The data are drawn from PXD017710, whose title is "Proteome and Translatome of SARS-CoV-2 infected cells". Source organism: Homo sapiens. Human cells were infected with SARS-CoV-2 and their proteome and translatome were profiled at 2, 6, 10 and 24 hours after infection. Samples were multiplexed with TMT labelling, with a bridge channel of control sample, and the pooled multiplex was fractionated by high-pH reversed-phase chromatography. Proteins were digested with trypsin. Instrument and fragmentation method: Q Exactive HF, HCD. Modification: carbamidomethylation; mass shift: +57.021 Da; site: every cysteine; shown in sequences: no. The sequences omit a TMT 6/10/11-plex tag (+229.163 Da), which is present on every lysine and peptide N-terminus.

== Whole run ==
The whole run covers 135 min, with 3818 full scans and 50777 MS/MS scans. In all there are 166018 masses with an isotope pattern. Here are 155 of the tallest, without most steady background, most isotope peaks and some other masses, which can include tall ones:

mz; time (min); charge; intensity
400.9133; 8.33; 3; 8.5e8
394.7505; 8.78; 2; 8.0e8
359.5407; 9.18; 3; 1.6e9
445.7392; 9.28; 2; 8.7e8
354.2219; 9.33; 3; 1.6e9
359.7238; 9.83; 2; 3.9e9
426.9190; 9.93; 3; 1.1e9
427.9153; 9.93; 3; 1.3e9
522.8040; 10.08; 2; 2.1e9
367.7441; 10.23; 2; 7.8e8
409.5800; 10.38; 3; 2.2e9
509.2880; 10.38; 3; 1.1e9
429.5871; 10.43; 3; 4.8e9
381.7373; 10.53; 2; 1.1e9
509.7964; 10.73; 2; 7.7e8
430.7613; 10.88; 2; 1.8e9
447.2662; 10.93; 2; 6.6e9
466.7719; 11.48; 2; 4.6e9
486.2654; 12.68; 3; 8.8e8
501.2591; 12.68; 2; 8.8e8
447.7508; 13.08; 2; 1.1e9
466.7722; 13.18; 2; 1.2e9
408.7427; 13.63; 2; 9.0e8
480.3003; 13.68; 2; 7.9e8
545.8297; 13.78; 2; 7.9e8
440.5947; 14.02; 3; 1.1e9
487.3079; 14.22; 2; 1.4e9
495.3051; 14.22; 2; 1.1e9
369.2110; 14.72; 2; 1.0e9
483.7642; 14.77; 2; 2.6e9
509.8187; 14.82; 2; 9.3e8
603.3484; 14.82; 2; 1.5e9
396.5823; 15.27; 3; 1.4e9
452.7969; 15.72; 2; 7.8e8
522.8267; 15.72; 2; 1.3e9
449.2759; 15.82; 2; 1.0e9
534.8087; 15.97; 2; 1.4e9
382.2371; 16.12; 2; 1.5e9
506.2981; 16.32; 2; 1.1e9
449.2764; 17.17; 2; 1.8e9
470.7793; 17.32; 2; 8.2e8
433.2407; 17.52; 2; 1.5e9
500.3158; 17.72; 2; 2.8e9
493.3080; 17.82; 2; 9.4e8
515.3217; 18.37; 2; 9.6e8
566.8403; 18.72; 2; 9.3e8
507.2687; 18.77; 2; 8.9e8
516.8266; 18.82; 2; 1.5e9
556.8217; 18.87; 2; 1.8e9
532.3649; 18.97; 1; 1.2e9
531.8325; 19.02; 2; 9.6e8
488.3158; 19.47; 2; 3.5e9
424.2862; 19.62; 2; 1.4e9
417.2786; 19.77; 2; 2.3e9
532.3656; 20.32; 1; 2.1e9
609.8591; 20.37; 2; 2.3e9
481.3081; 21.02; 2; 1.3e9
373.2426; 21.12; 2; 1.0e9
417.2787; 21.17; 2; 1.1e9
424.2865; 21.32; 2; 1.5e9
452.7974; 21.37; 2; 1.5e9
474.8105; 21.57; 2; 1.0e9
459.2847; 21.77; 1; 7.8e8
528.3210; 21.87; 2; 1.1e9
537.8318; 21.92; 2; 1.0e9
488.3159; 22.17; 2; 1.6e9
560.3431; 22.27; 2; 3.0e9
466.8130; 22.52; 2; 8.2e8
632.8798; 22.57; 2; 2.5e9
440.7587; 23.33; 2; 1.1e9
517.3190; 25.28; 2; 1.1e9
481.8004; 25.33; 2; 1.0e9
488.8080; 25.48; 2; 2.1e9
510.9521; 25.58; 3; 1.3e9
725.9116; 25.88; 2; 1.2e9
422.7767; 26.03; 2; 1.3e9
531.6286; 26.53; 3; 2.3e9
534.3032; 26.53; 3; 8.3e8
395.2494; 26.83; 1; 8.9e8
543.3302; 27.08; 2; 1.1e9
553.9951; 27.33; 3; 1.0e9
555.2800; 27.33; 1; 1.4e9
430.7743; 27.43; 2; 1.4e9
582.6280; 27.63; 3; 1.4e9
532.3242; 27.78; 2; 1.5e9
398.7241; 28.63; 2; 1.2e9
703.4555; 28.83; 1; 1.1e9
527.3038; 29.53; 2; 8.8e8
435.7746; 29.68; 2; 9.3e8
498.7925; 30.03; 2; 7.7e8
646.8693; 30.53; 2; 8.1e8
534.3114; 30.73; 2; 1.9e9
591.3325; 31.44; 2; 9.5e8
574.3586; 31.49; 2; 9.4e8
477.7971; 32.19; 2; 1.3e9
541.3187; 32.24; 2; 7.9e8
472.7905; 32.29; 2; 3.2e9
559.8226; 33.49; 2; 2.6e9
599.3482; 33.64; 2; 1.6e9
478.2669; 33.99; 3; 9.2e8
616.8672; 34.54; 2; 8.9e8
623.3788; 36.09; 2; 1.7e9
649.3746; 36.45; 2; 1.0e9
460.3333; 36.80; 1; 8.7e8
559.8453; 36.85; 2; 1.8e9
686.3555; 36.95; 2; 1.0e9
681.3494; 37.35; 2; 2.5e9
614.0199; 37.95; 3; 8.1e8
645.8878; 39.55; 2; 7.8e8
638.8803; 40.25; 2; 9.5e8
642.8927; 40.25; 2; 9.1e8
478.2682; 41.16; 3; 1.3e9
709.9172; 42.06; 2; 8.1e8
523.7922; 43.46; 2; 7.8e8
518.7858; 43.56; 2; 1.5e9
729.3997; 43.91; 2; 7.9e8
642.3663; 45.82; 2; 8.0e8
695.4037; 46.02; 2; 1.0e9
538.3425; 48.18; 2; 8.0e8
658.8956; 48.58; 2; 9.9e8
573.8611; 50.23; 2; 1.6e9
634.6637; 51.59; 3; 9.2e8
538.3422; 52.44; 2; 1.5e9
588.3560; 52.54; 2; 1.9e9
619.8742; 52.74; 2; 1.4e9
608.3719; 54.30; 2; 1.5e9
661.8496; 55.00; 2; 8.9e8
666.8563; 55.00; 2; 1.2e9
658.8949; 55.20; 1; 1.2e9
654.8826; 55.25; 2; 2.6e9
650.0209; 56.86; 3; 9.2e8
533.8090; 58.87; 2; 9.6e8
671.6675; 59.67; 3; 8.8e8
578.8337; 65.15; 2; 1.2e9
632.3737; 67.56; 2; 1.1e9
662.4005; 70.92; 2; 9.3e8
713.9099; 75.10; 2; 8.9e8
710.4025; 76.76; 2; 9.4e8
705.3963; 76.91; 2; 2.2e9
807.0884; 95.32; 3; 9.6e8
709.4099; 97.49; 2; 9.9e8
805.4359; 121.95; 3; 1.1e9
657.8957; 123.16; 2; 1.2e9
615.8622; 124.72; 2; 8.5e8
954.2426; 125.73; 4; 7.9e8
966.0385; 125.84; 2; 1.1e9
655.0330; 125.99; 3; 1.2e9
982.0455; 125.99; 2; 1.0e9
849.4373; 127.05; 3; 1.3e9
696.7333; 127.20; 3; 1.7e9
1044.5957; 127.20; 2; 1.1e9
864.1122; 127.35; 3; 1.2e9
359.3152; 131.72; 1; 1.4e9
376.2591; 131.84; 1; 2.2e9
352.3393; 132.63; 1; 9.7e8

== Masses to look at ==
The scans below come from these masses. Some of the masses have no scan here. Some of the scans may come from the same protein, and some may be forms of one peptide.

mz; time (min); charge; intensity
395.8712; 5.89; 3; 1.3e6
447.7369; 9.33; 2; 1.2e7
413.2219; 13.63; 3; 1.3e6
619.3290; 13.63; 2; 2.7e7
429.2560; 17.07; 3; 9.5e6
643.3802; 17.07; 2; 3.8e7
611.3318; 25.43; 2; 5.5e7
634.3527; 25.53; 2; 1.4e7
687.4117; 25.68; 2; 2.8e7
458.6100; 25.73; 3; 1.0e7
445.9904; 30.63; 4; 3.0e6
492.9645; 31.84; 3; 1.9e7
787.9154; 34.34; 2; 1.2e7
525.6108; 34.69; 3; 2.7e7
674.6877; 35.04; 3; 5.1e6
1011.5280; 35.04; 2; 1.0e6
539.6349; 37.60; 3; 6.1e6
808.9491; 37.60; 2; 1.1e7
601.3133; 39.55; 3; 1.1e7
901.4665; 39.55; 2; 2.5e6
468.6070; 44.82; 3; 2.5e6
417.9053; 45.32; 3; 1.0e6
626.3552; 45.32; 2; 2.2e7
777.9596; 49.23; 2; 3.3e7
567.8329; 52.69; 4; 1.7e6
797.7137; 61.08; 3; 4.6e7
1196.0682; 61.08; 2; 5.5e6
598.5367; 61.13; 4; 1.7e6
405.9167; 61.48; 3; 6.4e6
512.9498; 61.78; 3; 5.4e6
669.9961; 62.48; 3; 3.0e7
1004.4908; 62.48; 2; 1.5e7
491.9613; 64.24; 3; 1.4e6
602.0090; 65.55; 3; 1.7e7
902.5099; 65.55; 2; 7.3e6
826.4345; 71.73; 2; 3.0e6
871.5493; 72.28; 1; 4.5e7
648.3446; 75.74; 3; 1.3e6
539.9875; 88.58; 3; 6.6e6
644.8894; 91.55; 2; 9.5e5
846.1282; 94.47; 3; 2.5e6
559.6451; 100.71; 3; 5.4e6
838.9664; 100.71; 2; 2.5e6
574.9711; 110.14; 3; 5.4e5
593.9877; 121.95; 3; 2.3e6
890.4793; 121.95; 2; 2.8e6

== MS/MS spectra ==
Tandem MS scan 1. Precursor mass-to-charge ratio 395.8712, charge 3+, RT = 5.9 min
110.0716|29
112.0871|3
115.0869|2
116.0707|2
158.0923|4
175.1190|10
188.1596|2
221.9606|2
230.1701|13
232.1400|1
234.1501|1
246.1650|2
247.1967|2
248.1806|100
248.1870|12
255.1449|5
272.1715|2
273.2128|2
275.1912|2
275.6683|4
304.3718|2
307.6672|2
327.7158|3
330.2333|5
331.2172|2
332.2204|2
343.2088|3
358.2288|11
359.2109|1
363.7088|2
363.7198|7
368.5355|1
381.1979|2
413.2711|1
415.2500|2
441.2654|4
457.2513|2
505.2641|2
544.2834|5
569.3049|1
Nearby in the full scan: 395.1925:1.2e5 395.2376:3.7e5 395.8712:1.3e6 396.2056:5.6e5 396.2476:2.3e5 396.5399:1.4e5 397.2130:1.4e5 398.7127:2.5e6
Fragment annotation:
- y1 +R, 175.1190
- y2 +P, 272.1715
- y3 +A, 343.2088
- y4 +N, 457.2513
- y5 +S, 544.2834
- b1 +Q, 358.2288
- b2 +M(+15.99), 505.2641
- y1-NH3, 158.0923
- y2-NH3, 255.1449
- b2-CH4SO, 441.2654
- a1, 330.2333
- immonium H, 110.0716
- immonium R-NH3, 112.0871
- cleaved tag, 230.1701
Best candidate: QM(+15.99)HSNAPR, secure

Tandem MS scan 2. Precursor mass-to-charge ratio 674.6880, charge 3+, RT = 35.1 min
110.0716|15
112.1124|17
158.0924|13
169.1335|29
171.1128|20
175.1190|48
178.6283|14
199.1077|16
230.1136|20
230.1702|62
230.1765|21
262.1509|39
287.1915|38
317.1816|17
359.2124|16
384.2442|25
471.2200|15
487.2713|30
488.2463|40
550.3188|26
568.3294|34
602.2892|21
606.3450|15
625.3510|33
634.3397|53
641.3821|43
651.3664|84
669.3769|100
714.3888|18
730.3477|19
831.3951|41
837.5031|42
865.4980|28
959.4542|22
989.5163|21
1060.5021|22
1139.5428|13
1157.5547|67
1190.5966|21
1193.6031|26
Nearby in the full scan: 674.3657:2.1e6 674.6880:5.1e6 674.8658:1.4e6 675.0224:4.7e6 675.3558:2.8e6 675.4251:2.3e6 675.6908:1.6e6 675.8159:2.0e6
Fragment annotation:
- y1 +R, 175.1190
- y2 +S, 262.1509
- y4 +PE, 488.2463
- y5 +N, 602.2892
- y6 +Q, 730.3477
- y7 +T, 831.3951
- y8 +Q, 959.4542
- y9 +T, 1060.5021
- y10 +P, 1157.5547
- b1 +G, 287.1915
- b2 +P, 384.2442
- b4 +PS, 568.3294
- b5 +T, 669.3769
- b7 +PV, 865.4980
- y1-NH3, 158.0924
- y4-NH3, 471.2200
- y10-H2O, 1139.5428
- b4-H2O, 550.3188
- b5-H2O, 651.3664
- a5, 641.3821
- a7, 837.5031
- TP-CO internal, 171.1128
- TP internal, 199.1077
- TQ internal, 230.1136
- cleaved tag, 230.1702
Best candidate: GPPSTPVPTQTQNPESR, secure
Likely interfering peptide: EGAFPVTQNR [z=2] - b3 487.2713, b4 634.3397, y6 714.3888, y9 989.5163

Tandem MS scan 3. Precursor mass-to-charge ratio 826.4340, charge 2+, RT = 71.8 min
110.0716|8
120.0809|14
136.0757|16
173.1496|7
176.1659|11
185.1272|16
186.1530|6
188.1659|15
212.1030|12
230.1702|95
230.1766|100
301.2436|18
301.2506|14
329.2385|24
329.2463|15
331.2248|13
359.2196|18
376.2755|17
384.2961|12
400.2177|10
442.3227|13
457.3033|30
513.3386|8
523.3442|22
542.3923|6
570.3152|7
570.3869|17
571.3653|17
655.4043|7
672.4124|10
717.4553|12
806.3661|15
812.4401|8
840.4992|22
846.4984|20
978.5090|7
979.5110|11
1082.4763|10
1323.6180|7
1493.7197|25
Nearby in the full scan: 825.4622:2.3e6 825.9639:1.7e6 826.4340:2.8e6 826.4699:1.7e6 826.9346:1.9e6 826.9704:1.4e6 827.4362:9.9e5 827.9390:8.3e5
Fragment annotation: no assignments
Best candidate: no peptide assigned

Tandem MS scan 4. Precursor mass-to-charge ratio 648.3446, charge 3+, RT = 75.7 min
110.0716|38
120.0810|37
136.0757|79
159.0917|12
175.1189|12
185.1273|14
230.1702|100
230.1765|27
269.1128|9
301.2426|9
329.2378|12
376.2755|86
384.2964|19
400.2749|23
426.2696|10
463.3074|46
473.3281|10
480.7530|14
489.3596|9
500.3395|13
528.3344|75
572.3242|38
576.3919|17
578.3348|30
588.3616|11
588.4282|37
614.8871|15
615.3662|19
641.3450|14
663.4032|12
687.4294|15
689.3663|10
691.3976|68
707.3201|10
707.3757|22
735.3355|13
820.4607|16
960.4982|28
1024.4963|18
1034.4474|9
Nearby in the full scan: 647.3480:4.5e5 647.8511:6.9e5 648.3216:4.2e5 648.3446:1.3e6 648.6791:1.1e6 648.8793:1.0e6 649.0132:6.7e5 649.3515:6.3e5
Fragment annotation:
- y1 +K, 376.2755
- y2 +S, 463.3074
- y3 +D, 578.3348
- y4 +E, 707.3757
- y5 +L, 820.4607
- b1 +V, 329.2378
- b2 +A, 400.2749
- b3 +Q, 528.3344
- b4 +Y, 691.3976
- b7 +M(+15.99)AD, 1024.4963
- y4-H2O, 689.3663
- b7-CH4SO, 960.4982
- a1, 301.2426
- a3, 500.3395
- a4, 663.4032
- immonium Y, 136.0757
- cleaved tag, 230.1702
Best candidate: VAQYM(+15.99)ADVLEDSK, secure

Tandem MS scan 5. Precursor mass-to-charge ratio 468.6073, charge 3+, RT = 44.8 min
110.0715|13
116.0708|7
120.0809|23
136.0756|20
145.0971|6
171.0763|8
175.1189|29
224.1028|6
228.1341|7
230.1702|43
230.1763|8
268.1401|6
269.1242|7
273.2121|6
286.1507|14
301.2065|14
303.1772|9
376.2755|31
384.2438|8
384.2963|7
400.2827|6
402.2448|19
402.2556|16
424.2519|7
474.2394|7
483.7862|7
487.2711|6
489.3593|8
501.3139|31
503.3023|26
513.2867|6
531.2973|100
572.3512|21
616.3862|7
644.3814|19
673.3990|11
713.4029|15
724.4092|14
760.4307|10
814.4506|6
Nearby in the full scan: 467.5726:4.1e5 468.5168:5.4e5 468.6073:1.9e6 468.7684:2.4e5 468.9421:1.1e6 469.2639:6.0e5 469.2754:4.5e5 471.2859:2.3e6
Fragment annotation:
- y1 +R, 175.1189
- y2 +Q, 303.1772
- y3 +V, 402.2448
- y4 +V, 501.3139
- y5 +A, 572.3512
- y6 +T, 673.3990
- y7 +S, 760.4307
- b1 +A, 301.2065
- b2 +T, 402.2556
- b3 +E, 531.2973
- b4 +I, 644.3814
- y2-NH3, 286.1507
- b2-H2O, 384.2438
- b3-H2O, 513.2867
- b5-H2O, 713.4029
- b6-H2O, 814.4506
- a1, 273.2121
- a3, 503.3023
- a4, 616.3862
- VQ internal, 228.1341
- cleaved tag, 230.1702
Best candidate: ATEISTAVVQR, secure

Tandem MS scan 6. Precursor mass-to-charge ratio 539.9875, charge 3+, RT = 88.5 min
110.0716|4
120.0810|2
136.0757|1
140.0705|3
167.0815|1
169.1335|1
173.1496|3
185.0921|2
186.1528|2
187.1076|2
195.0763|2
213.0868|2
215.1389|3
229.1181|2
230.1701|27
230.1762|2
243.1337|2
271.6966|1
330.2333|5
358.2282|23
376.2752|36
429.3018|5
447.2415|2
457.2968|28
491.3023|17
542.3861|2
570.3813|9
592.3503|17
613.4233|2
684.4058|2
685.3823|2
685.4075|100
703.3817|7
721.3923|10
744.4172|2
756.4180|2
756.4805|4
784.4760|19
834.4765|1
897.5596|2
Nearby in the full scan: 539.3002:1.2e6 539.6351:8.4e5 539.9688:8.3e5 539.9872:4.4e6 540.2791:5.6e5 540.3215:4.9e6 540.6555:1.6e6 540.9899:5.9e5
Fragment annotation:
- y1 +K, 376.2752
- y2 +D, 491.3023
- y3 +T, 592.3503
- y4 +E, 721.3923
- y5 +L, 834.4765
- b1 +Q, 358.2282
- b2 +V, 457.2968
- b3 +I, 570.3813
- b4 +D, 685.4075
- b5 +V, 784.4760
- b6 +L, 897.5596
- y4-H2O, 703.3817
- a1, 330.2333
- a2, 429.3018
- a3, 542.3861
- a5, 756.4805
- LE-CO internal, 215.1389
- ID internal, 229.1181
- LE internal, 243.1337
- cleaved tag, 230.1701
Best candidate: QVIDVLETDK, secure

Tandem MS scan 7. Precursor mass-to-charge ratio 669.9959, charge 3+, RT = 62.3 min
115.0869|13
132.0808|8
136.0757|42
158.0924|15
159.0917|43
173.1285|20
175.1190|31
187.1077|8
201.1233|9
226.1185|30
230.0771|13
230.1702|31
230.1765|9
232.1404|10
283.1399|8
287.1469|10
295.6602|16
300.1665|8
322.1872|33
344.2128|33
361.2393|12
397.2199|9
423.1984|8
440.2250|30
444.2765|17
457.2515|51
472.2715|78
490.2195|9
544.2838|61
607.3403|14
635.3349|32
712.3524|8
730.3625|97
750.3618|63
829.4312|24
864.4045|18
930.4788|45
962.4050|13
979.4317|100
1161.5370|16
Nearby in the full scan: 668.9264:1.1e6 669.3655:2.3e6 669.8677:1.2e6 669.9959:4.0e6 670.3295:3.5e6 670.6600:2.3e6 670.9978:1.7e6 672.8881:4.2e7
Fragment annotation:
- y1 +R, 175.1190
- y2 +G, 232.1404
- y4 +PQ, 457.2515
- y5 +S, 544.2838
- y6 +W, 730.3625
- y7 +V, 829.4312
- y8 +T, 930.4788
- b1 +N, 344.2128
- b2 +Q, 472.2715
- b3 +Y, 635.3349
- b4 +D, 750.3618
- b5 +N, 864.4045
- b6 +D, 979.4317
- y1-NH3, 158.0924
- y4-NH3, 440.2250
- y6-H2O, 712.3524
- b6-NH3, 962.4050
- b8-H2O, 1161.5370
- a2, 444.2765
- a3, 607.3403
- VT-CO internal, 173.1285
- VT internal, 201.1233
- PQ internal, 226.1185
- DN internal, 230.0771
- PQG internal, 283.1399
- immonium Y, 136.0757
- immonium W, 159.0917
- cleaved tag, 230.1702
Best candidate: NQYDNDVTVWSPQGR, secure

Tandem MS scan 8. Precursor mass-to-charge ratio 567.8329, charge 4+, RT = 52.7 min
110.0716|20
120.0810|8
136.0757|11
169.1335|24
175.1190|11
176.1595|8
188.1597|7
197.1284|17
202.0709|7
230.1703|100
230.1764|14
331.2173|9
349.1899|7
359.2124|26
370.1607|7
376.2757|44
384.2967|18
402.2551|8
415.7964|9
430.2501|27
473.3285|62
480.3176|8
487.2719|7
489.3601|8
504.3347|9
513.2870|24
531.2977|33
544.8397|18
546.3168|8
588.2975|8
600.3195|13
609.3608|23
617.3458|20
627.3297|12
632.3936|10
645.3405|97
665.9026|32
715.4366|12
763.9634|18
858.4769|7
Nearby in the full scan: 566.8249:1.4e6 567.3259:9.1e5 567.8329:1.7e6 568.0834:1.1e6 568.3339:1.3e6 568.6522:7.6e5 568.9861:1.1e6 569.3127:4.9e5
Fragment annotation: no assignments
Best candidate: no confident match

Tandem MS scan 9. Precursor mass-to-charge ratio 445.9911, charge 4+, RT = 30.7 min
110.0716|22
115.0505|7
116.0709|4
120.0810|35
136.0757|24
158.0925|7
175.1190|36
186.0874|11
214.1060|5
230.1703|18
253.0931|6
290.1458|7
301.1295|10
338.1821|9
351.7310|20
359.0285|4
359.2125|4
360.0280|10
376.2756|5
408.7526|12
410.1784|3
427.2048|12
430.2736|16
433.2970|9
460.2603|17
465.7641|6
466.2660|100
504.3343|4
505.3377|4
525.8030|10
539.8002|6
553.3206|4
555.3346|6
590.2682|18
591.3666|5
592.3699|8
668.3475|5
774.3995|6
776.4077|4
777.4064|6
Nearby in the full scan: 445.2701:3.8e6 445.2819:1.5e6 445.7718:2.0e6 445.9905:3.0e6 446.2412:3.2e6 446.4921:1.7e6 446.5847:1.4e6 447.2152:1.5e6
Fragment annotation:
- y1 +R, 175.1190
- y2 +D, 290.1458
- y3 +H, 427.2048
- y3^2+, 214.1060
- y4 +Y, 590.2682
- b2^2+ +KD, 351.7310
- b3^2+ +N, 408.7526
- b4^2+ +D, 466.2660
- b5^2+ +F, 539.8002
- y1-NH3, 158.0925
- y3-NH3, 410.1784
- HD internal, 253.0931
- YH internal, 301.1295
- immonium H, 110.0716
- immonium F, 120.0810
- immonium Y, 136.0757
- cleaved tag, 230.1703
Best candidate: KDNDFIYHDR, secure

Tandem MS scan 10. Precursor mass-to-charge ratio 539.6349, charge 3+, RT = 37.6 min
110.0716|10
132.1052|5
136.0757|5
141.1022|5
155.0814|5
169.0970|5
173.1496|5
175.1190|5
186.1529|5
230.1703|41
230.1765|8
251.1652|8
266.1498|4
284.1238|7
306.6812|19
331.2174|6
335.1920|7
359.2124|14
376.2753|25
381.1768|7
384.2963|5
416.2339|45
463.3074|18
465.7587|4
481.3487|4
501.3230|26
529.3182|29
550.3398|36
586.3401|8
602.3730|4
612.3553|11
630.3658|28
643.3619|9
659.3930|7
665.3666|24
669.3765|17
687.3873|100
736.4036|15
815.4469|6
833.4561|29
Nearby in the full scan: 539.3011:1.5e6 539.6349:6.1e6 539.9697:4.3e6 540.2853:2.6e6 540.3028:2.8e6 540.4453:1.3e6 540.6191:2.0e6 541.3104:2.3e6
Fragment annotation:
- y1 +K, 376.2753
- y2 +S, 463.3074
- y3 +S, 550.3398
- y4 +D, 665.3666
- y5 +A, 736.4036
- y6 +P, 833.4561
- y7^2+ +P, 465.7587
- b1 +E, 359.2124
- b2 +G, 416.2339
- b3 +I, 529.3182
- b4 +T, 630.3658
- b5 +G, 687.3873
- y6-H2O, 815.4469
- b4-H2O, 612.3553
- b5-H2O, 669.3765
- a1, 331.2174
- a3, 501.3230
- a4, 602.3730
- a5, 659.3930
- PA-CO internal, 141.1022
- GP internal, 155.0814
- PA internal, 169.0970
- PPA internal, 266.1498
- PAD internal, 284.1238
- PPAD internal, 381.1768
- cleaved tag, 230.1703
Best candidate: EGITGPPADSSK, secure

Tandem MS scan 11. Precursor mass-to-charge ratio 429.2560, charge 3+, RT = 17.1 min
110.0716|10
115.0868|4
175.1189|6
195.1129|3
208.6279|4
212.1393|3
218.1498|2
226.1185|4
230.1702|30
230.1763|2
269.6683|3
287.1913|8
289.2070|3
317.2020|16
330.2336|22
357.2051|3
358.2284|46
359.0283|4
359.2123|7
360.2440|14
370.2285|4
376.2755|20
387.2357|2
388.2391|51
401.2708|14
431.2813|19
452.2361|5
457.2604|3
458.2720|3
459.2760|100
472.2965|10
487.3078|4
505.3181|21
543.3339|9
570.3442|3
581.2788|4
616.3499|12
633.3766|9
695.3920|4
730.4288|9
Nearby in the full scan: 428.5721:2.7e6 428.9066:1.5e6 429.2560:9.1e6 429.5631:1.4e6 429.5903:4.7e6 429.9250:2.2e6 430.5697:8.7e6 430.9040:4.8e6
Fragment annotation:
- y1 +K, 376.2755
- y2 +E, 505.3181
- y3 +Q, 633.3766
- y4 +P, 730.4288
- b1 +S, 317.2020
- b2 +A, 388.2391
- b3 +A, 459.2760
- y2-H2O, 487.3078
- y3-NH3, 616.3499
- y4-NH3^2+, 357.2051
- b2-H2O, 370.2285
- a1, 289.2070
- a2, 360.2440
- a3, 431.2813
- PP internal, 195.1129
- PQ internal, 226.1185
- cleaved tag, 230.1702
Best candidate: SAAPPQEK, secure

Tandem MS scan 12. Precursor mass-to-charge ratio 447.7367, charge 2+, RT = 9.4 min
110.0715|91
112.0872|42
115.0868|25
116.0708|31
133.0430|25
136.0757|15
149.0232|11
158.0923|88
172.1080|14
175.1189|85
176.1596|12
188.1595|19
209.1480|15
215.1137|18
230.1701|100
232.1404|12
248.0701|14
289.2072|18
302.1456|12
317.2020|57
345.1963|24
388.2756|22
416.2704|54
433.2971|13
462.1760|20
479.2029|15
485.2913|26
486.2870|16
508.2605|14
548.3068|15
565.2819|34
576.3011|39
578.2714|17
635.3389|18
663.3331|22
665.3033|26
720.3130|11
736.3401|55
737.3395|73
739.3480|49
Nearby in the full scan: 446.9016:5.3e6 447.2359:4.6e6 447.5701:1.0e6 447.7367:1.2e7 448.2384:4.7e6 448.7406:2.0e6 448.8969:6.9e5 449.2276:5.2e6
Fragment annotation:
- y1 +R, 175.1189
- y2 +G, 232.1404
- y6, 578.2714
- b1 +S, 317.2020
- b5, 663.3331
- y1-NH3, 158.0923
- y2-NH3, 215.1137
- a1, 289.2072
- a5, 635.3389
- immonium R-NH3, 112.0872
- cleaved tag, 230.1701
Best candidate: STMGGGR, uncertain

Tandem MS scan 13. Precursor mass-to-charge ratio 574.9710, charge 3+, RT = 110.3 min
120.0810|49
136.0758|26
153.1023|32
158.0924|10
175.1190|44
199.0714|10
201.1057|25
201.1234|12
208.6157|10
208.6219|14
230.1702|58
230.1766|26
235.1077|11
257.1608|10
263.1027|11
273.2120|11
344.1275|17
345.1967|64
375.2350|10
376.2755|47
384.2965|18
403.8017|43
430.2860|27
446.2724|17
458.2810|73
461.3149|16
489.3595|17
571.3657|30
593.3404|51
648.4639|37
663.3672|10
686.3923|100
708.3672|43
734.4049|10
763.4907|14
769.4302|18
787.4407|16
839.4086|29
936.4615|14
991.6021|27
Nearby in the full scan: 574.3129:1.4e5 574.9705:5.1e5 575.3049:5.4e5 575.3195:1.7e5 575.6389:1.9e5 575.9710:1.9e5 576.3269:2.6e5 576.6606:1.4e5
Fragment annotation:
- y1 +R, 175.1190
- y3 +TV, 375.2350
- y4 +A, 446.2724
- y5 +F, 593.3404
- y6 +D, 708.3672
- y7 +M, 839.4086
- y8 +P, 936.4615
- b1 +D, 345.1967
- b2 +I, 458.2810
- b3 +I, 571.3657
- b4 +D, 686.3923
- b5 +T, 787.4407
- y1-NH3, 158.0924
- y2-NH3, 257.1608
- b5-H2O, 769.4302
- a2, 430.2860
- TV internal, 201.1234
- DF-CO internal, 235.1077
- DF internal, 263.1027
- PMD internal, 344.1275
- immonium F, 120.0810
- cleaved tag, 230.1702
Best candidate: DIIDTPMDFATVR, secure

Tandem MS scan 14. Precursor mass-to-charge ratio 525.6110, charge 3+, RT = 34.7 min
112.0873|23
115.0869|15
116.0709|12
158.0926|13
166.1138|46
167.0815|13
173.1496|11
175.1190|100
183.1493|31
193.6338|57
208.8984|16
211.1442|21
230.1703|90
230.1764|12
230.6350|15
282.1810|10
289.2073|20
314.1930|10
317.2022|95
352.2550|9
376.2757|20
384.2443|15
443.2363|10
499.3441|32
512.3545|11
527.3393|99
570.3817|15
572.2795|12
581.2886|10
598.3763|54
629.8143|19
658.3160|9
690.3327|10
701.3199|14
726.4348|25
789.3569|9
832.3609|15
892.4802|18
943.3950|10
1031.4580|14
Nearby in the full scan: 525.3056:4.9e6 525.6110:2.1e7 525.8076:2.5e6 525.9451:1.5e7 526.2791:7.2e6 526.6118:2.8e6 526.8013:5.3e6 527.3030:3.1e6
Fragment annotation:
- y1 +R, 175.1190
- y2^2+ +R, 166.1138
- y3^2+ +E, 230.6350
- y9^2+, 581.2886
- y10^2+ +P, 629.8143
- b1 +S, 317.2022
- b3 +PL, 527.3393
- b4 +A, 598.3763
- b5 +Q, 726.4348
- y1-NH3, 158.0926
- y2-NH3, 314.1930
- y3-NH3, 443.2363
- y4-NH3, 572.2795
- y5-NH3, 701.3199
- y6-NH3, 832.3609
- y8-NH3, 1031.4580
- a1, 289.2073
- a3, 499.3441
- a4, 570.3817
- PL-CO internal, 183.1493
- PL internal, 211.1442
- PLA internal, 282.1810
- immonium R-NH3, 112.0873
- cleaved tag, 230.1703
Best candidate: SPLAQMEEERR, secure

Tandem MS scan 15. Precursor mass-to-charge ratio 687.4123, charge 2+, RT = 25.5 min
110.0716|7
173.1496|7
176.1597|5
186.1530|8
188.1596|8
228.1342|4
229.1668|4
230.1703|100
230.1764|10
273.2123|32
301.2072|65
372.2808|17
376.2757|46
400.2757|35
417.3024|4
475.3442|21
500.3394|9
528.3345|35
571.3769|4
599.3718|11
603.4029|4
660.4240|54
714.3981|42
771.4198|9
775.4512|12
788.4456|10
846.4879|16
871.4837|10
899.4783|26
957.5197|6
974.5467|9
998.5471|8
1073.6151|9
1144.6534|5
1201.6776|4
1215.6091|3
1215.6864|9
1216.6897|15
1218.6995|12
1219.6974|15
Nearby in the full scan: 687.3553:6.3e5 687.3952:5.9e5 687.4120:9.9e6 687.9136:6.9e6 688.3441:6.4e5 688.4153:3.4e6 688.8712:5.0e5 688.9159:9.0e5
Fragment annotation:
- y1 +K, 376.2757
- y2 +V, 475.3442
- y3 +Q, 603.4029
- y4 +G, 660.4240
- y5 +D, 775.4512
- y6 +A, 846.4879
- y7 +Q, 974.5467
- y8 +V, 1073.6151
- b1 +A, 301.2072
- b2 +V, 400.2757
- b3 +Q, 528.3345
- b4 +A, 599.3718
- b5 +D, 714.3981
- b6 +G, 771.4198
- b7 +Q, 899.4783
- b8 +V, 998.5471
- y7-NH3, 957.5197
- a1, 273.2123
- a2, 372.2808
- a3, 500.3394
- a4, 571.3769
- a7, 871.4837
- VQ internal, 228.1342
- cleaved tag, 230.1703
Best candidate: AVQADGQVK, secure

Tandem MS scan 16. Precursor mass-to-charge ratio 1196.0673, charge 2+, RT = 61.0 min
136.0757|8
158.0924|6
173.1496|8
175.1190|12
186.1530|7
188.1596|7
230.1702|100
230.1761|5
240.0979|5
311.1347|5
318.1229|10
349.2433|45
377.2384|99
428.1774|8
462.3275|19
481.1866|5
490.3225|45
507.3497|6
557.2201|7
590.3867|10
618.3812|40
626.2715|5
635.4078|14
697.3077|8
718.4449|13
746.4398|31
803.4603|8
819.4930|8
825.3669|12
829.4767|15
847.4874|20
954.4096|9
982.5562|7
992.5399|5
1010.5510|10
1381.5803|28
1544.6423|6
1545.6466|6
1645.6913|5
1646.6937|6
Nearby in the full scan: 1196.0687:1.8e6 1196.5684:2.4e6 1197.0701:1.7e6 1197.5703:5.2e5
Fragment annotation:
- y1 +R, 175.1190
- y4 +QYC, 626.2715
- y5 +A, 697.3077
- y6 +Q, 825.3669
- y7 +E, 954.4096
- y12, 1381.5803
- y13 +Y, 1544.6423
- y14 +T, 1645.6913
- b1 +F, 377.2384
- b2 +I, 490.3225
- b3 +Q, 618.3812
- b4 +Q, 746.4398
- b5 +T, 847.4874
- b6 +Y, 1010.5510
- y1-NH3, 158.0924
- y2-NH3, 318.1229
- y3-NH3, 481.1866
- b5-H2O, 829.4767
- b6-H2O, 992.5399
- a1, 349.2433
- a2, 462.3275
- a3, 590.3867
- a4, 718.4449
- a5, 819.4930
- a6, 982.5562
- PSGGE internal, 428.1774
- PSGGEE internal, 557.2201
- immonium Y, 136.0757
- cleaved tag, 230.1702
- y13 isotope, 1545.6466
- y14 isotope, 1646.6937
Best candidate: FIQQTYPSGGEEQAQYCR, secure

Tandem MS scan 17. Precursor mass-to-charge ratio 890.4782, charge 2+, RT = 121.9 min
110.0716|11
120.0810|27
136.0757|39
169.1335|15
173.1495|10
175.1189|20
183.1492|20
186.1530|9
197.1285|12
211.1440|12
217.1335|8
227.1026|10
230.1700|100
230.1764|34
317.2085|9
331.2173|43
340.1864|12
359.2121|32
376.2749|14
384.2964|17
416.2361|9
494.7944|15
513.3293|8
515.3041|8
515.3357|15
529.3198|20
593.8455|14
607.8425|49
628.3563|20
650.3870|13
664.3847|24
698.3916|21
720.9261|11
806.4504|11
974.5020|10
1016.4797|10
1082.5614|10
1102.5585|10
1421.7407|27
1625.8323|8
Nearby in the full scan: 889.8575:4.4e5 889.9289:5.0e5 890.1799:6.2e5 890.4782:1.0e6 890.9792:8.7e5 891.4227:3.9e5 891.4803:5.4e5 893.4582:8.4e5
Fragment annotation:
- y1 +R, 175.1189
- y6, 806.4504
- y8 +FE, 1082.5614
- y11 +PLE, 1421.7407
- b1 +E, 359.2121
- b4 +PLE, 698.3916
- b6 +FE, 974.5020
- b7 +Q, 1102.5585
- a1, 331.2173
- PLE internal, 340.1864
- immonium F, 120.0810
- immonium Y, 136.0757
- cleaved tag, 230.1700
Best candidate: EPLEFEQYLNLR, secure

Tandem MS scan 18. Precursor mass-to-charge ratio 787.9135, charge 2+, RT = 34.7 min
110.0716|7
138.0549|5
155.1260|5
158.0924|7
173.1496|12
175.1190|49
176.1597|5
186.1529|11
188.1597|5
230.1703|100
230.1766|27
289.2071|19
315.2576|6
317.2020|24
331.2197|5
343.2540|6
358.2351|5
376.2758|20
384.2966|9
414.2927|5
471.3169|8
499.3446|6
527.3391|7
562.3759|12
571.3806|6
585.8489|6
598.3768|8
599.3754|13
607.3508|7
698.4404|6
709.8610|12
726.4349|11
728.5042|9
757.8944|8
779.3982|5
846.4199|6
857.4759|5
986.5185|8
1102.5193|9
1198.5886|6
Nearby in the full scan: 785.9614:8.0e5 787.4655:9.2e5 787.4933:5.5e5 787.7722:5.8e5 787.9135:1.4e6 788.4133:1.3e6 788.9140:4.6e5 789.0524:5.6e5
Same neutral mass as scan 14, in a different charge state and at about the same time. Shared peaks include scan 14's b1, b3, b4, b5 and y1.
Fragment annotation:
- y1 +R, 175.1190
- y2 +R, 331.2197
- b1 +S, 317.2020
- b3 +PL, 527.3391
- b4 +A, 598.3768
- b5 +Q, 726.4349
- b6 +M, 857.4759
- b7 +E, 986.5185
- y1-NH3, 158.0924
- a1, 289.2071
- a3, 499.3446
- a5, 698.4404
- precursor-NH3^2+, 779.3982
- cleaved tag, 230.1703
Best candidate: SPLAQMEEERR, secure

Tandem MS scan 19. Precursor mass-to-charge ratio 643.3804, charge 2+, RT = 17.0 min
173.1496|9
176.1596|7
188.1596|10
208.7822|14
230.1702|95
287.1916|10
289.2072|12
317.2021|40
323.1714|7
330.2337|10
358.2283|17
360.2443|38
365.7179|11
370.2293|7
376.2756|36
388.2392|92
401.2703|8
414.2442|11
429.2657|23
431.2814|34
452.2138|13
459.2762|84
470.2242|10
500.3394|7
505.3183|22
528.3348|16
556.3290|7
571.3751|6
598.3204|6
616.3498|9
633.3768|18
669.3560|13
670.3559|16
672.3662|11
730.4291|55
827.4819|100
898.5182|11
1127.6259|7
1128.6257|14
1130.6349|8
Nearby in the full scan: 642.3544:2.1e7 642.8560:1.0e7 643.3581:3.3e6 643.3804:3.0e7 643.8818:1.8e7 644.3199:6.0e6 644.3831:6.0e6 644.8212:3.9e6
The same neutral mass as scan 11, in a different charge state and at about the same time. Recurring here: scan 11's b1, b2, b3, y1, y2, y3 and y4.
Fragment annotation:
- y1 +K, 376.2756
- y2 +E, 505.3183
- y3 +Q, 633.3768
- y4 +P, 730.4291
- y4^2+, 365.7179
- y5 +P, 827.4819
- y5^2+, 414.2442
- y6 +A, 898.5182
- b1 +S, 317.2021
- b2 +A, 388.2392
- b3 +A, 459.2762
- b4 +P, 556.3290
- y3-NH3, 616.3498
- b2-H2O, 370.2293
- a1, 289.2072
- a2, 360.2443
- a3, 431.2814
- a4, 528.3348
- PPQ internal, 323.1714
- PPQE internal, 452.2138
- cleaved tag, 230.1702
Best candidate: SAAPPQEK, secure

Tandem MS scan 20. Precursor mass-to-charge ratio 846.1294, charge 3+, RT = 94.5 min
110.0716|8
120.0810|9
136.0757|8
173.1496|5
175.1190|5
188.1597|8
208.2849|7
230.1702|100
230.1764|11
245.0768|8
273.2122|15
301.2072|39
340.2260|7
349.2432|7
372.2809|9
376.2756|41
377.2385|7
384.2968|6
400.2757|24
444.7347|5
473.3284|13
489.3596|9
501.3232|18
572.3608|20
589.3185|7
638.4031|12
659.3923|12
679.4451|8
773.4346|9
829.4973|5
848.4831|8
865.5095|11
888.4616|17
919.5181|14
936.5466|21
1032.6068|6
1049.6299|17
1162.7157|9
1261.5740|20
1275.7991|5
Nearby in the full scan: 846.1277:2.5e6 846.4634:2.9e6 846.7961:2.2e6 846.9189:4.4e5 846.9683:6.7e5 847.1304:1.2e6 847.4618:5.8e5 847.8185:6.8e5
Fragment annotation:
- y1 +K, 376.2756
- y3 +FR, 679.4451
- y3^2+, 340.2260
- y5 +GE, 865.5095
- y6 +A, 936.5466
- y7 +I, 1049.6299
- y8 +L, 1162.7157
- y9 +L, 1275.7991
- y9^2+, 638.4031
- b1 +A, 301.2072
- b2 +V, 400.2757
- b3 +T, 501.3232
- b4 +A, 572.3608
- b5 +S, 659.3923
- b6 +N, 773.4346
- b7 +D, 888.4616
- b10 +EED, 1261.5740
- y5-NH3, 848.4831
- y6-NH3, 919.5181
- y7-NH3, 1032.6068
- a1, 273.2122
- a2, 372.2809
- a3, 473.3284
- DE internal, 245.0768
- immonium F, 120.0810
- cleaved tag, 230.1702
Best candidate: AVTASNDEEDLLIAGEFRK, secure

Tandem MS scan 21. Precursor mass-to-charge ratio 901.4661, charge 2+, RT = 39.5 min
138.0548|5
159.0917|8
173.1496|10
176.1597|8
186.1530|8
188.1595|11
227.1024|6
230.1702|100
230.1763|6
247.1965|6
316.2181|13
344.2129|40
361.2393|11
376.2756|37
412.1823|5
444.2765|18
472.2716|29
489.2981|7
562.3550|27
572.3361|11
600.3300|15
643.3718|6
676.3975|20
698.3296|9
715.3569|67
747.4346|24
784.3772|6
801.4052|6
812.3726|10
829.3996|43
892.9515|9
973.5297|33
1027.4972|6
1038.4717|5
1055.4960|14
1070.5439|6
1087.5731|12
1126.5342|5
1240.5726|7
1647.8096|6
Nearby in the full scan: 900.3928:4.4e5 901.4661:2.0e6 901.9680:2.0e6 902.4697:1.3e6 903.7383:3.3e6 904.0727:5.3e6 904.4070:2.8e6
Fragment annotation:
- y1 +K, 376.2756
- y2 +W, 562.3550
- y3 +N, 676.3975
- y4 +A, 747.4346
- y6 +PE, 973.5297
- y7 +N, 1087.5731
- b1 +N, 344.2129
- b2 +Q, 472.2716
- b3 +Q, 600.3300
- b4 +D, 715.3569
- b5 +N, 829.3996
- b7 +PE, 1055.4960
- b8 +A, 1126.5342
- b9 +N, 1240.5726
- y7-NH3, 1070.5439
- b4-NH3, 698.3296
- b5-NH3, 812.3726
- b7-NH3, 1038.4717
- a1, 316.2181
- a2, 444.2765
- a3, 572.3361
- a5, 801.4052
- a7, 1027.4972
- precursor-NH3^2+, 892.9515
- PE internal, 227.1024
- NPEA internal, 412.1823
- immonium W, 159.0917
- cleaved tag, 230.1702
Best candidate: NQQDNPEANWK, secure

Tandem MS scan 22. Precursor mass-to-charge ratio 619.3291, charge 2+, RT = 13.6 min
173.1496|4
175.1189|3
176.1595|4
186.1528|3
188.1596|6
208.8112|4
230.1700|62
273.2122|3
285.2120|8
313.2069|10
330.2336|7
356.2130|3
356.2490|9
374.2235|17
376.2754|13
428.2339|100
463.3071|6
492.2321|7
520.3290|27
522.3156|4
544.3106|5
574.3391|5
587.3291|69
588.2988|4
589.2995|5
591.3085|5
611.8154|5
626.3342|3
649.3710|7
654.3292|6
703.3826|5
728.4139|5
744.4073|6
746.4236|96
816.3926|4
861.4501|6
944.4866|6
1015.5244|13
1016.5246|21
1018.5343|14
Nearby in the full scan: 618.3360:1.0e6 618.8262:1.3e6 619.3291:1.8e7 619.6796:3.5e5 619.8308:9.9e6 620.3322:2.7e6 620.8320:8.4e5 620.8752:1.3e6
Fragment annotation:
- y1 +K, 376.2754
- y2 +S, 463.3071
- y3 +G, 520.3290
- y4 +E, 649.3710
- y5 +P, 746.4236
- y6 +D, 861.4501
- b2 +M(+15.99)D, 492.2321
- y5-H2O, 728.4139
- b2-CH4SO, 428.2339
- b4-CH4SO, 654.3292
- precursor-CH4SO^2+, 587.3291
- cleaved tag, 230.1700
Best candidate: M(+15.99)DPEGSK, secure

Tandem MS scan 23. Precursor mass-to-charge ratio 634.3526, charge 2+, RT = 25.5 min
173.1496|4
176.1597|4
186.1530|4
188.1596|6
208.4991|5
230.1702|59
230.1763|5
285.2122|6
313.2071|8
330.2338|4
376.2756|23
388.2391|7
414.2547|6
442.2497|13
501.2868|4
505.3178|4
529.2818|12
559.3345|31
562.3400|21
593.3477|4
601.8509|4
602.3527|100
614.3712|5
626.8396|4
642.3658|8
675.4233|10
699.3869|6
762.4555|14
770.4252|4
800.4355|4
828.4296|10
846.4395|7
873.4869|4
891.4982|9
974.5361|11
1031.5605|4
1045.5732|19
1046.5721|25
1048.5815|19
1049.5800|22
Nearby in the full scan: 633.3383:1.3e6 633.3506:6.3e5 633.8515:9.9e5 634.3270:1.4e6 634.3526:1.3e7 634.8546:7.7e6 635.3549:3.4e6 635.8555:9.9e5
Fragment annotation:
- y1 +K, 376.2756
- y2 +E, 505.3178
- y3 +G, 562.3400
- y4 +L, 675.4233
- y5 +S, 762.4555
- y6 +E, 891.4982
- y6-H2O, 873.4869
- b2-CH4SO, 442.2497
- b3-CH4SO, 529.2818
- b4-CH4SO, 642.3658
- b5-CH4SO, 699.3869
- b6-CH4SO, 828.4296
- precursor-CH4SO^2+, 602.3527
- cleaved tag, 230.1702
Best candidate: M(+15.99)ESLGEK, secure

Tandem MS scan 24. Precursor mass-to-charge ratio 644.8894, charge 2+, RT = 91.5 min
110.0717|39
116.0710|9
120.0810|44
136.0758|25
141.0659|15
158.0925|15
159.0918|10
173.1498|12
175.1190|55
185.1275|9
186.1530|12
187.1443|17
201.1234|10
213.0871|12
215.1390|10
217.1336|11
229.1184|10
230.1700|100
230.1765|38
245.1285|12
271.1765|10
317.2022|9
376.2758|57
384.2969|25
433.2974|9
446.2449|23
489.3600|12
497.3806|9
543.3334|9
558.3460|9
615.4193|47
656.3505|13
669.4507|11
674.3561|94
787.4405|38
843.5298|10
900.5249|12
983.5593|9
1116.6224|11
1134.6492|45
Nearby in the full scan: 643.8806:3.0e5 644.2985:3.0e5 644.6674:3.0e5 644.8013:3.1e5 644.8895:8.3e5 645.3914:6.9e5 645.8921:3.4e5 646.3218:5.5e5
Fragment annotation:
- y1 +R, 175.1190
- y5, 615.4193
- y7 +ID, 843.5298
- b1 +S, 317.2022
- b2 +E, 446.2449
- b4 +ID, 674.3561
- b5 +L, 787.4405
- b6 +L, 900.5249
- y1-NH3, 158.0925
- y2-NH3, 271.1765
- b4-H2O, 656.3505
- b7-H2O, 983.5593
- cleaved tag, 230.1700
Best candidate: SEIDLLTIR, secure

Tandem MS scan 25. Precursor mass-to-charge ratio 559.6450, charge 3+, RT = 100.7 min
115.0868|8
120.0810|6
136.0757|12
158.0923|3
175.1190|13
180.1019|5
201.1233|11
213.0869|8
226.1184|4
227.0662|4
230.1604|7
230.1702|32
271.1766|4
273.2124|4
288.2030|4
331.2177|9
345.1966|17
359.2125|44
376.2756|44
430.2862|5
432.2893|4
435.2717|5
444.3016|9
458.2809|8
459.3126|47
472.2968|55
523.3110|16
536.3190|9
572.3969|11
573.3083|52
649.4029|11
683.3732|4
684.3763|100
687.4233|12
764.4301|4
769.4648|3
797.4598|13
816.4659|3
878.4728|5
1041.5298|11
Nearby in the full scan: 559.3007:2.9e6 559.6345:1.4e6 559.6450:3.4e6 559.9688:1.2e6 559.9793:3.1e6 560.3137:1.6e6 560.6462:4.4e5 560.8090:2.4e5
Fragment annotation:
- y1 +K, 376.2756
- y2 +M(+15.99), 523.3110
- b1 +E, 359.2125
- b2 +L, 472.2968
- b4 +PD, 684.3763
- b5 +L, 797.4598
- b7 +ED, 1041.5298
- y2-CH4SO, 459.3126
- y3-CH4SO, 572.3969
- y4-CH4SO, 687.4233
- y5-CH4SO, 816.4659
- a1, 331.2177
- a2, 444.3016
- a5, 769.4648
- PD internal, 213.0869
- cleaved tag, 230.1702
Best candidate: ELPDLEDLM(+15.99)K, secure

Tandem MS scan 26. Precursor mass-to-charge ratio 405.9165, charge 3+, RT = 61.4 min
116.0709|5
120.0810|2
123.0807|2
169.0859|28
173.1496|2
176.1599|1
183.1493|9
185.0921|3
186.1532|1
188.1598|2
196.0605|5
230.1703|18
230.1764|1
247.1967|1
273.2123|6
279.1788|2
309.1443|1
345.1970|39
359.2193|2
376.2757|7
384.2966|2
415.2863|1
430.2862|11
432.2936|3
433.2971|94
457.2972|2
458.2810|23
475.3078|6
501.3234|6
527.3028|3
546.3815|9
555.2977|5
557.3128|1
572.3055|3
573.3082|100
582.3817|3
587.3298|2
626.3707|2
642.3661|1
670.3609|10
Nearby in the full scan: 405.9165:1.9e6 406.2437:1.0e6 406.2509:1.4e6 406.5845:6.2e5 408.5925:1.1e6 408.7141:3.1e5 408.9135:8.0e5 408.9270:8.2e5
Fragment annotation:
- y1 +K, 376.2757
- y2 +G, 433.2971
- y3 +I, 546.3815
- b1 +D, 345.1970
- b2 +L, 458.2810
- b3 +D, 573.3082
- b4 +P, 670.3609
- y2-H2O, 415.2863
- b3-H2O, 555.2977
- a2, 430.2862
- a4, 642.3661
- cleaved tag, 230.1703
Best candidate: DLDPIGK, secure

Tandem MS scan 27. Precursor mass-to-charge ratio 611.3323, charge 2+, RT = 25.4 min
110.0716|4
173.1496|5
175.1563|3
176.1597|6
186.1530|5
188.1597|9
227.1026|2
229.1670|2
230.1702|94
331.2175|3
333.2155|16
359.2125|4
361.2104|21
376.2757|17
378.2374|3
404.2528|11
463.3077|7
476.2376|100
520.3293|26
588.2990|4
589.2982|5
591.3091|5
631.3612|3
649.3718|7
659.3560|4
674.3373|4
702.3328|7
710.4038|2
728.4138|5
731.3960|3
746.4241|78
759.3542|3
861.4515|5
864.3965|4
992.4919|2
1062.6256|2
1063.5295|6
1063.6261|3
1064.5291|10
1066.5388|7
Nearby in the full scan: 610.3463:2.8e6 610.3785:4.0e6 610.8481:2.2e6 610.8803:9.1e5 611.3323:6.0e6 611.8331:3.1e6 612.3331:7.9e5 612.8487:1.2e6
Against scan 22, the neutral mass is about 15.99 Da lighter. Recurring here: that scan's y1, y2, y3, y4, y5 and y6. Moved by the same mass: that scan's b2 to 476.2376.
Fragment annotation:
- y1 +K, 376.2757
- y2 +S, 463.3077
- y3 +G, 520.3293
- y4 +E, 649.3718
- y5 +P, 746.4241
- y6 +D, 861.4515
- b1 +M, 361.2104
- b2 +D, 476.2376
- b4 +PE, 702.3328
- b5 +G, 759.3542
- y4-H2O, 631.3612
- y5-H2O, 728.4138
- a1, 333.2155
- a4, 674.3373
- PE internal, 227.1026
- cleaved tag, 230.1702
Best candidate: MDPEGSK, secure

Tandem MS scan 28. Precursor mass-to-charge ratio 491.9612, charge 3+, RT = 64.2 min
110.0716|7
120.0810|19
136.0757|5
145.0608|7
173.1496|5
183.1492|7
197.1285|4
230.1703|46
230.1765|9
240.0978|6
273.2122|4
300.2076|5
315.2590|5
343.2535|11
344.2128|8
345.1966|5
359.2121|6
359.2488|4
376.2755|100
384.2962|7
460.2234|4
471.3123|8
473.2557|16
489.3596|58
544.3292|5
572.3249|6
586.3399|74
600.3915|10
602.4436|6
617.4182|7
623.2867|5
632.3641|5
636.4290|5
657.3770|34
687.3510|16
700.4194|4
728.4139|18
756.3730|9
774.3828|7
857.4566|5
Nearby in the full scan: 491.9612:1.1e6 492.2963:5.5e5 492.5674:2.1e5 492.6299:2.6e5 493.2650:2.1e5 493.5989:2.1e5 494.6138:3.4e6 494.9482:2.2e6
Fragment annotation:
- y1 +K, 376.2755
- y2 +L, 489.3596
- y3 +Q, 617.4182
- b1 +L, 343.2535
- b2 +Q, 471.3123
- b3 +D, 586.3399
- b4 +A, 657.3770
- b5 +A, 728.4139
- b6 +E, 857.4566
- y1-NH3, 359.2488
- y3-NH3, 600.3915
- a1, 315.2590
- a5, 700.4194
- cleaved tag, 230.1703
Best candidate: LQDAAEQLK, secure

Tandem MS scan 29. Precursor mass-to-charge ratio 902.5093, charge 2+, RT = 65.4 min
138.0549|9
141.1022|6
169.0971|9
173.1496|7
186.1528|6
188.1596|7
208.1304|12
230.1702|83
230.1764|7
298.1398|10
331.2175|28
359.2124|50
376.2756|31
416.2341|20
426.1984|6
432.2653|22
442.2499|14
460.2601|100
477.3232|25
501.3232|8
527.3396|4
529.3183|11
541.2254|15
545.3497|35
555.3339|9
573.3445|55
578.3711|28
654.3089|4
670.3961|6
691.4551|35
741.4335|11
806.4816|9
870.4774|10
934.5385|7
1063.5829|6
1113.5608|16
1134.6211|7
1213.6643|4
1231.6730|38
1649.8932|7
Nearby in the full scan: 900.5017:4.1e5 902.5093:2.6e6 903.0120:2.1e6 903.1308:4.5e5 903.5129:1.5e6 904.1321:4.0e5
Fragment annotation:
- y1 +K, 376.2756
- y2 +T, 477.3232
- y3 +T, 578.3711
- y4 +L, 691.4551
- y5 +D, 806.4816
- y6 +Q, 934.5385
- y7 +E, 1063.5829
- y8 +A, 1134.6211
- y9 +P, 1231.6730
- b1 +E, 359.2124
- b2 +T, 460.2601
- b3 +L, 573.3445
- b4 +P, 670.3961
- b5 +A, 741.4335
- b6 +E, 870.4774
- b8 +QD, 1113.5608
- y9-H2O, 1213.6643
- b2-H2O, 442.2499
- b3-H2O, 555.3339
- a1, 331.2175
- a2, 432.2653
- a3, 545.3497
- PA-CO internal, 141.1022
- PA internal, 169.0971
- PAE internal, 298.1398
- PAEQ internal, 426.1984
- PAEQD internal, 541.2254
- PAEQDL internal, 654.3089
- cleaved tag, 230.1702
Best candidate: ETLPAEQDLTTK, secure

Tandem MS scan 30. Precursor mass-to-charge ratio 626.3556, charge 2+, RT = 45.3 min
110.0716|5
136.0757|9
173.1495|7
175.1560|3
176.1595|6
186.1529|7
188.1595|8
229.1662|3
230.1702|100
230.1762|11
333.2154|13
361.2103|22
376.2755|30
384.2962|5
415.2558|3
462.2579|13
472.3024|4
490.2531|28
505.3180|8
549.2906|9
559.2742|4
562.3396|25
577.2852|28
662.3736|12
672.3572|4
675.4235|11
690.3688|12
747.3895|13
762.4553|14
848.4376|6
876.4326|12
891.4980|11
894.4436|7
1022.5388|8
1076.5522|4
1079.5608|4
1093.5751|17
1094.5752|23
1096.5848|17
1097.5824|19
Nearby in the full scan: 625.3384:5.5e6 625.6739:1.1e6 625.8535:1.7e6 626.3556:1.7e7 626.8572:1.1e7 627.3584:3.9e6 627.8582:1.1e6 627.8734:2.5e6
Against scan 23, this peptide measures about 15.99 Da lighter. Shared peaks include that scan's y1, y2, y3, y4, y5 and y6.
Fragment annotation:
- y1 +K, 376.2755
- y2 +E, 505.3180
- y3 +G, 562.3396
- y4 +L, 675.4235
- y5 +S, 762.4553
- y6 +E, 891.4980
- b1 +M, 361.2103
- b2 +E, 490.2531
- b3 +S, 577.2852
- b4 +L, 690.3688
- b5 +G, 747.3895
- b6 +E, 876.4326
- b3-H2O, 559.2742
- b4-H2O, 672.3572
- a1, 333.2154
- a2, 462.2579
- a3, 549.2906
- a4, 662.3736
- a6, 848.4376
- cleaved tag, 230.1702
Best candidate: MESLGEK, secure

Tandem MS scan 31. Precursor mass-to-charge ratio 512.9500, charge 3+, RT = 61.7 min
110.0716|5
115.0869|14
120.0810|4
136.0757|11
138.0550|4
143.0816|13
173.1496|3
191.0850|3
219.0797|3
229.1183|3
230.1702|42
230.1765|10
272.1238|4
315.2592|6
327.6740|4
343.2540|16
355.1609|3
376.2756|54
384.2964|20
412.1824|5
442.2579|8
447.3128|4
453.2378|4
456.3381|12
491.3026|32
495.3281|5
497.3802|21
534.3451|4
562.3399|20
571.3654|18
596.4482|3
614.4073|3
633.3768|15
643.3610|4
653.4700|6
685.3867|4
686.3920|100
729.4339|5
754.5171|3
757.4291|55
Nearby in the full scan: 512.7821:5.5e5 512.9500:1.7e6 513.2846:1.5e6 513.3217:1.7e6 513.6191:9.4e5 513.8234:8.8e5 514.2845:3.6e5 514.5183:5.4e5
Fragment annotation:
- y1 +K, 376.2756
- y2 +D, 491.3026
- y3 +A, 562.3399
- y4 +A, 633.3768
- b1 +L, 343.2540
- b2 +L, 456.3381
- b3 +D, 571.3654
- b4 +D, 686.3920
- b5 +A, 757.4291
- a1, 315.2592
- a5, 729.4339
- AA-CO internal, 115.0869
- AA internal, 143.0816
- AM(+15.99)-CO internal, 191.0850
- AM(+15.99) internal, 219.0797
- LD internal, 229.1183
- cleaved tag, 230.1702
Best candidate: LLDDAM(+15.99)AADK, secure

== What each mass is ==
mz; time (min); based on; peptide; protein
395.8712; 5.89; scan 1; QM(+15.99)HSNAPR; PHIP
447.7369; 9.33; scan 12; STMGGGR (only a guess); COBL, if the peptide is right
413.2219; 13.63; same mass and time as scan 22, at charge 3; M(+15.99)DPEGSK; GLOD4
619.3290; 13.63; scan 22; M(+15.99)DPEGSK; GLOD4
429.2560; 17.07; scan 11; SAAPPQEK; CAST
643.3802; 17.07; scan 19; SAAPPQEK; CAST
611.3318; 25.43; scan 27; MDPEGSK; GLOD4
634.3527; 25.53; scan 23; M(+15.99)ESLGEK; GLS
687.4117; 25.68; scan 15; AVQADGQVK; PDCD6IP
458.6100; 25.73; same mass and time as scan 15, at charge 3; AVQADGQVK; PDCD6IP
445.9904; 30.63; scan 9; KDNDFIYHDR; PDCD6IP
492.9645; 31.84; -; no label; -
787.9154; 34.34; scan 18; SPLAQMEEERR; SEPTIN7
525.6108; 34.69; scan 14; SPLAQMEEERR; SEPTIN7
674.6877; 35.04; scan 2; GPPSTPVPTQTQNPESR; COBL (or a close relative)
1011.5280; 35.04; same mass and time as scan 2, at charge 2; GPPSTPVPTQTQNPESR; COBL (or a close relative)
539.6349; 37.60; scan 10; EGITGPPADSSK; CAST
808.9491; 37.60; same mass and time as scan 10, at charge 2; EGITGPPADSSK; CAST
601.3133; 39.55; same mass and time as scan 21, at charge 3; NQQDNPEANWK; DNAJC13
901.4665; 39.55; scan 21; NQQDNPEANWK; DNAJC13
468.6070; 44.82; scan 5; ATEISTAVVQR; FNBP4
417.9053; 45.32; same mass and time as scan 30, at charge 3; MESLGEK; GLS
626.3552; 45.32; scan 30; MESLGEK; GLS
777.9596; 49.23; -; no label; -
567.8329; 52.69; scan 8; no label; -
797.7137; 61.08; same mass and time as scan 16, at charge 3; FIQQTYPSGGEEQAQYCR; PDCD6IP
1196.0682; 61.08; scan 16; FIQQTYPSGGEEQAQYCR; PDCD6IP
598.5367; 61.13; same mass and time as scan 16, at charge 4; FIQQTYPSGGEEQAQYCR; PDCD6IP
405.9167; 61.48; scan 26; DLDPIGK; PDCD6IP
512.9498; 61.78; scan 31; LLDDAM(+15.99)AADK; GLOD4
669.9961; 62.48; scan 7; NQYDNDVTVWSPQGR; PSMA1
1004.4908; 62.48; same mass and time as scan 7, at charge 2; NQYDNDVTVWSPQGR; PSMA1
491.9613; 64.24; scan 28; LQDAAEQLK; FNBP4
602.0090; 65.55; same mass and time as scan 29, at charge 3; ETLPAEQDLTTK; PSMA1
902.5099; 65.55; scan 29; ETLPAEQDLTTK; PSMA1
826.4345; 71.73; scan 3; no label; -
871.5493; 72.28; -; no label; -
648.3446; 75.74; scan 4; VAQYM(+15.99)ADVLEDSK; ATP6V1C1
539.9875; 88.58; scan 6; QVIDVLETDK; NUCB2
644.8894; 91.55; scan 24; SEIDLLTIR; ANXA10
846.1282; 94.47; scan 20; AVTASNDEEDLLIAGEFRK; COBL (or a close relative)
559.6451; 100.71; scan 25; ELPDLEDLM(+15.99)K; GLOD4
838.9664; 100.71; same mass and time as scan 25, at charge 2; ELPDLEDLM(+15.99)K; GLOD4
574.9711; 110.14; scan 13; DIIDTPMDFATVR; PHIP
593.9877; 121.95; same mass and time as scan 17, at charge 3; EPLEFEQYLNLR; DNAJC13
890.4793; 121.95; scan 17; EPLEFEQYLNLR; DNAJC13

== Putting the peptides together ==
- Scans 1 and 13: 2 peptides of PH-interacting protein (PHIP, Q8WWQ0). These scans cover residues 700-707 and 1355-1367 of its 1821 residues.
- Scans 2 and 20: 2 peptides of Isoform 2 of Protein cordon-bleu (COBL, O75128-2). These scans cover residues 555-573 and 872-888 of its 1343 residues. Each could also come from a close relative. Scan 12 may belong here too.
- Scans 5 and 28: 2 peptides of Formin-binding protein 4 (FNBP4, Q8N3X1). These scans cover residues 582-590 and 793-803 of its 1017 residues.
- Scans 7 and 29: 2 peptides of Proteasome subunit alpha type-1 (PSMA1, P25786). These scans cover residues 4-18 and 197-208 of its 263 residues.
- Scans 9, 15, 16 and 26: 4 peptides of Programmed cell death 6-interacting protein (PDCD6IP, Q8WUM4). These scans cover residues 24-41, 313-322, 328-334 and 502-510 of its 868 residues.
- Scans 10, 11 and 19: 2 peptides of Calpastatin (CAST, P20810). These scans cover residues 213-224 and 270-277 of its 708 residues.
- Scans 17 and 21: 2 peptides of DnaJ homolog subfamily C member 13 (DNAJC13, O75165). These scans cover residues 211-222 and 1952-1962 of its 2243 residues.
- Scans 22, 25, 27 and 31: 3 peptides of Glyoxalase domain-containing protein 4 (GLOD4, Q9HC38). These scans cover residues 225-234 and 282-298 of its 313 residues.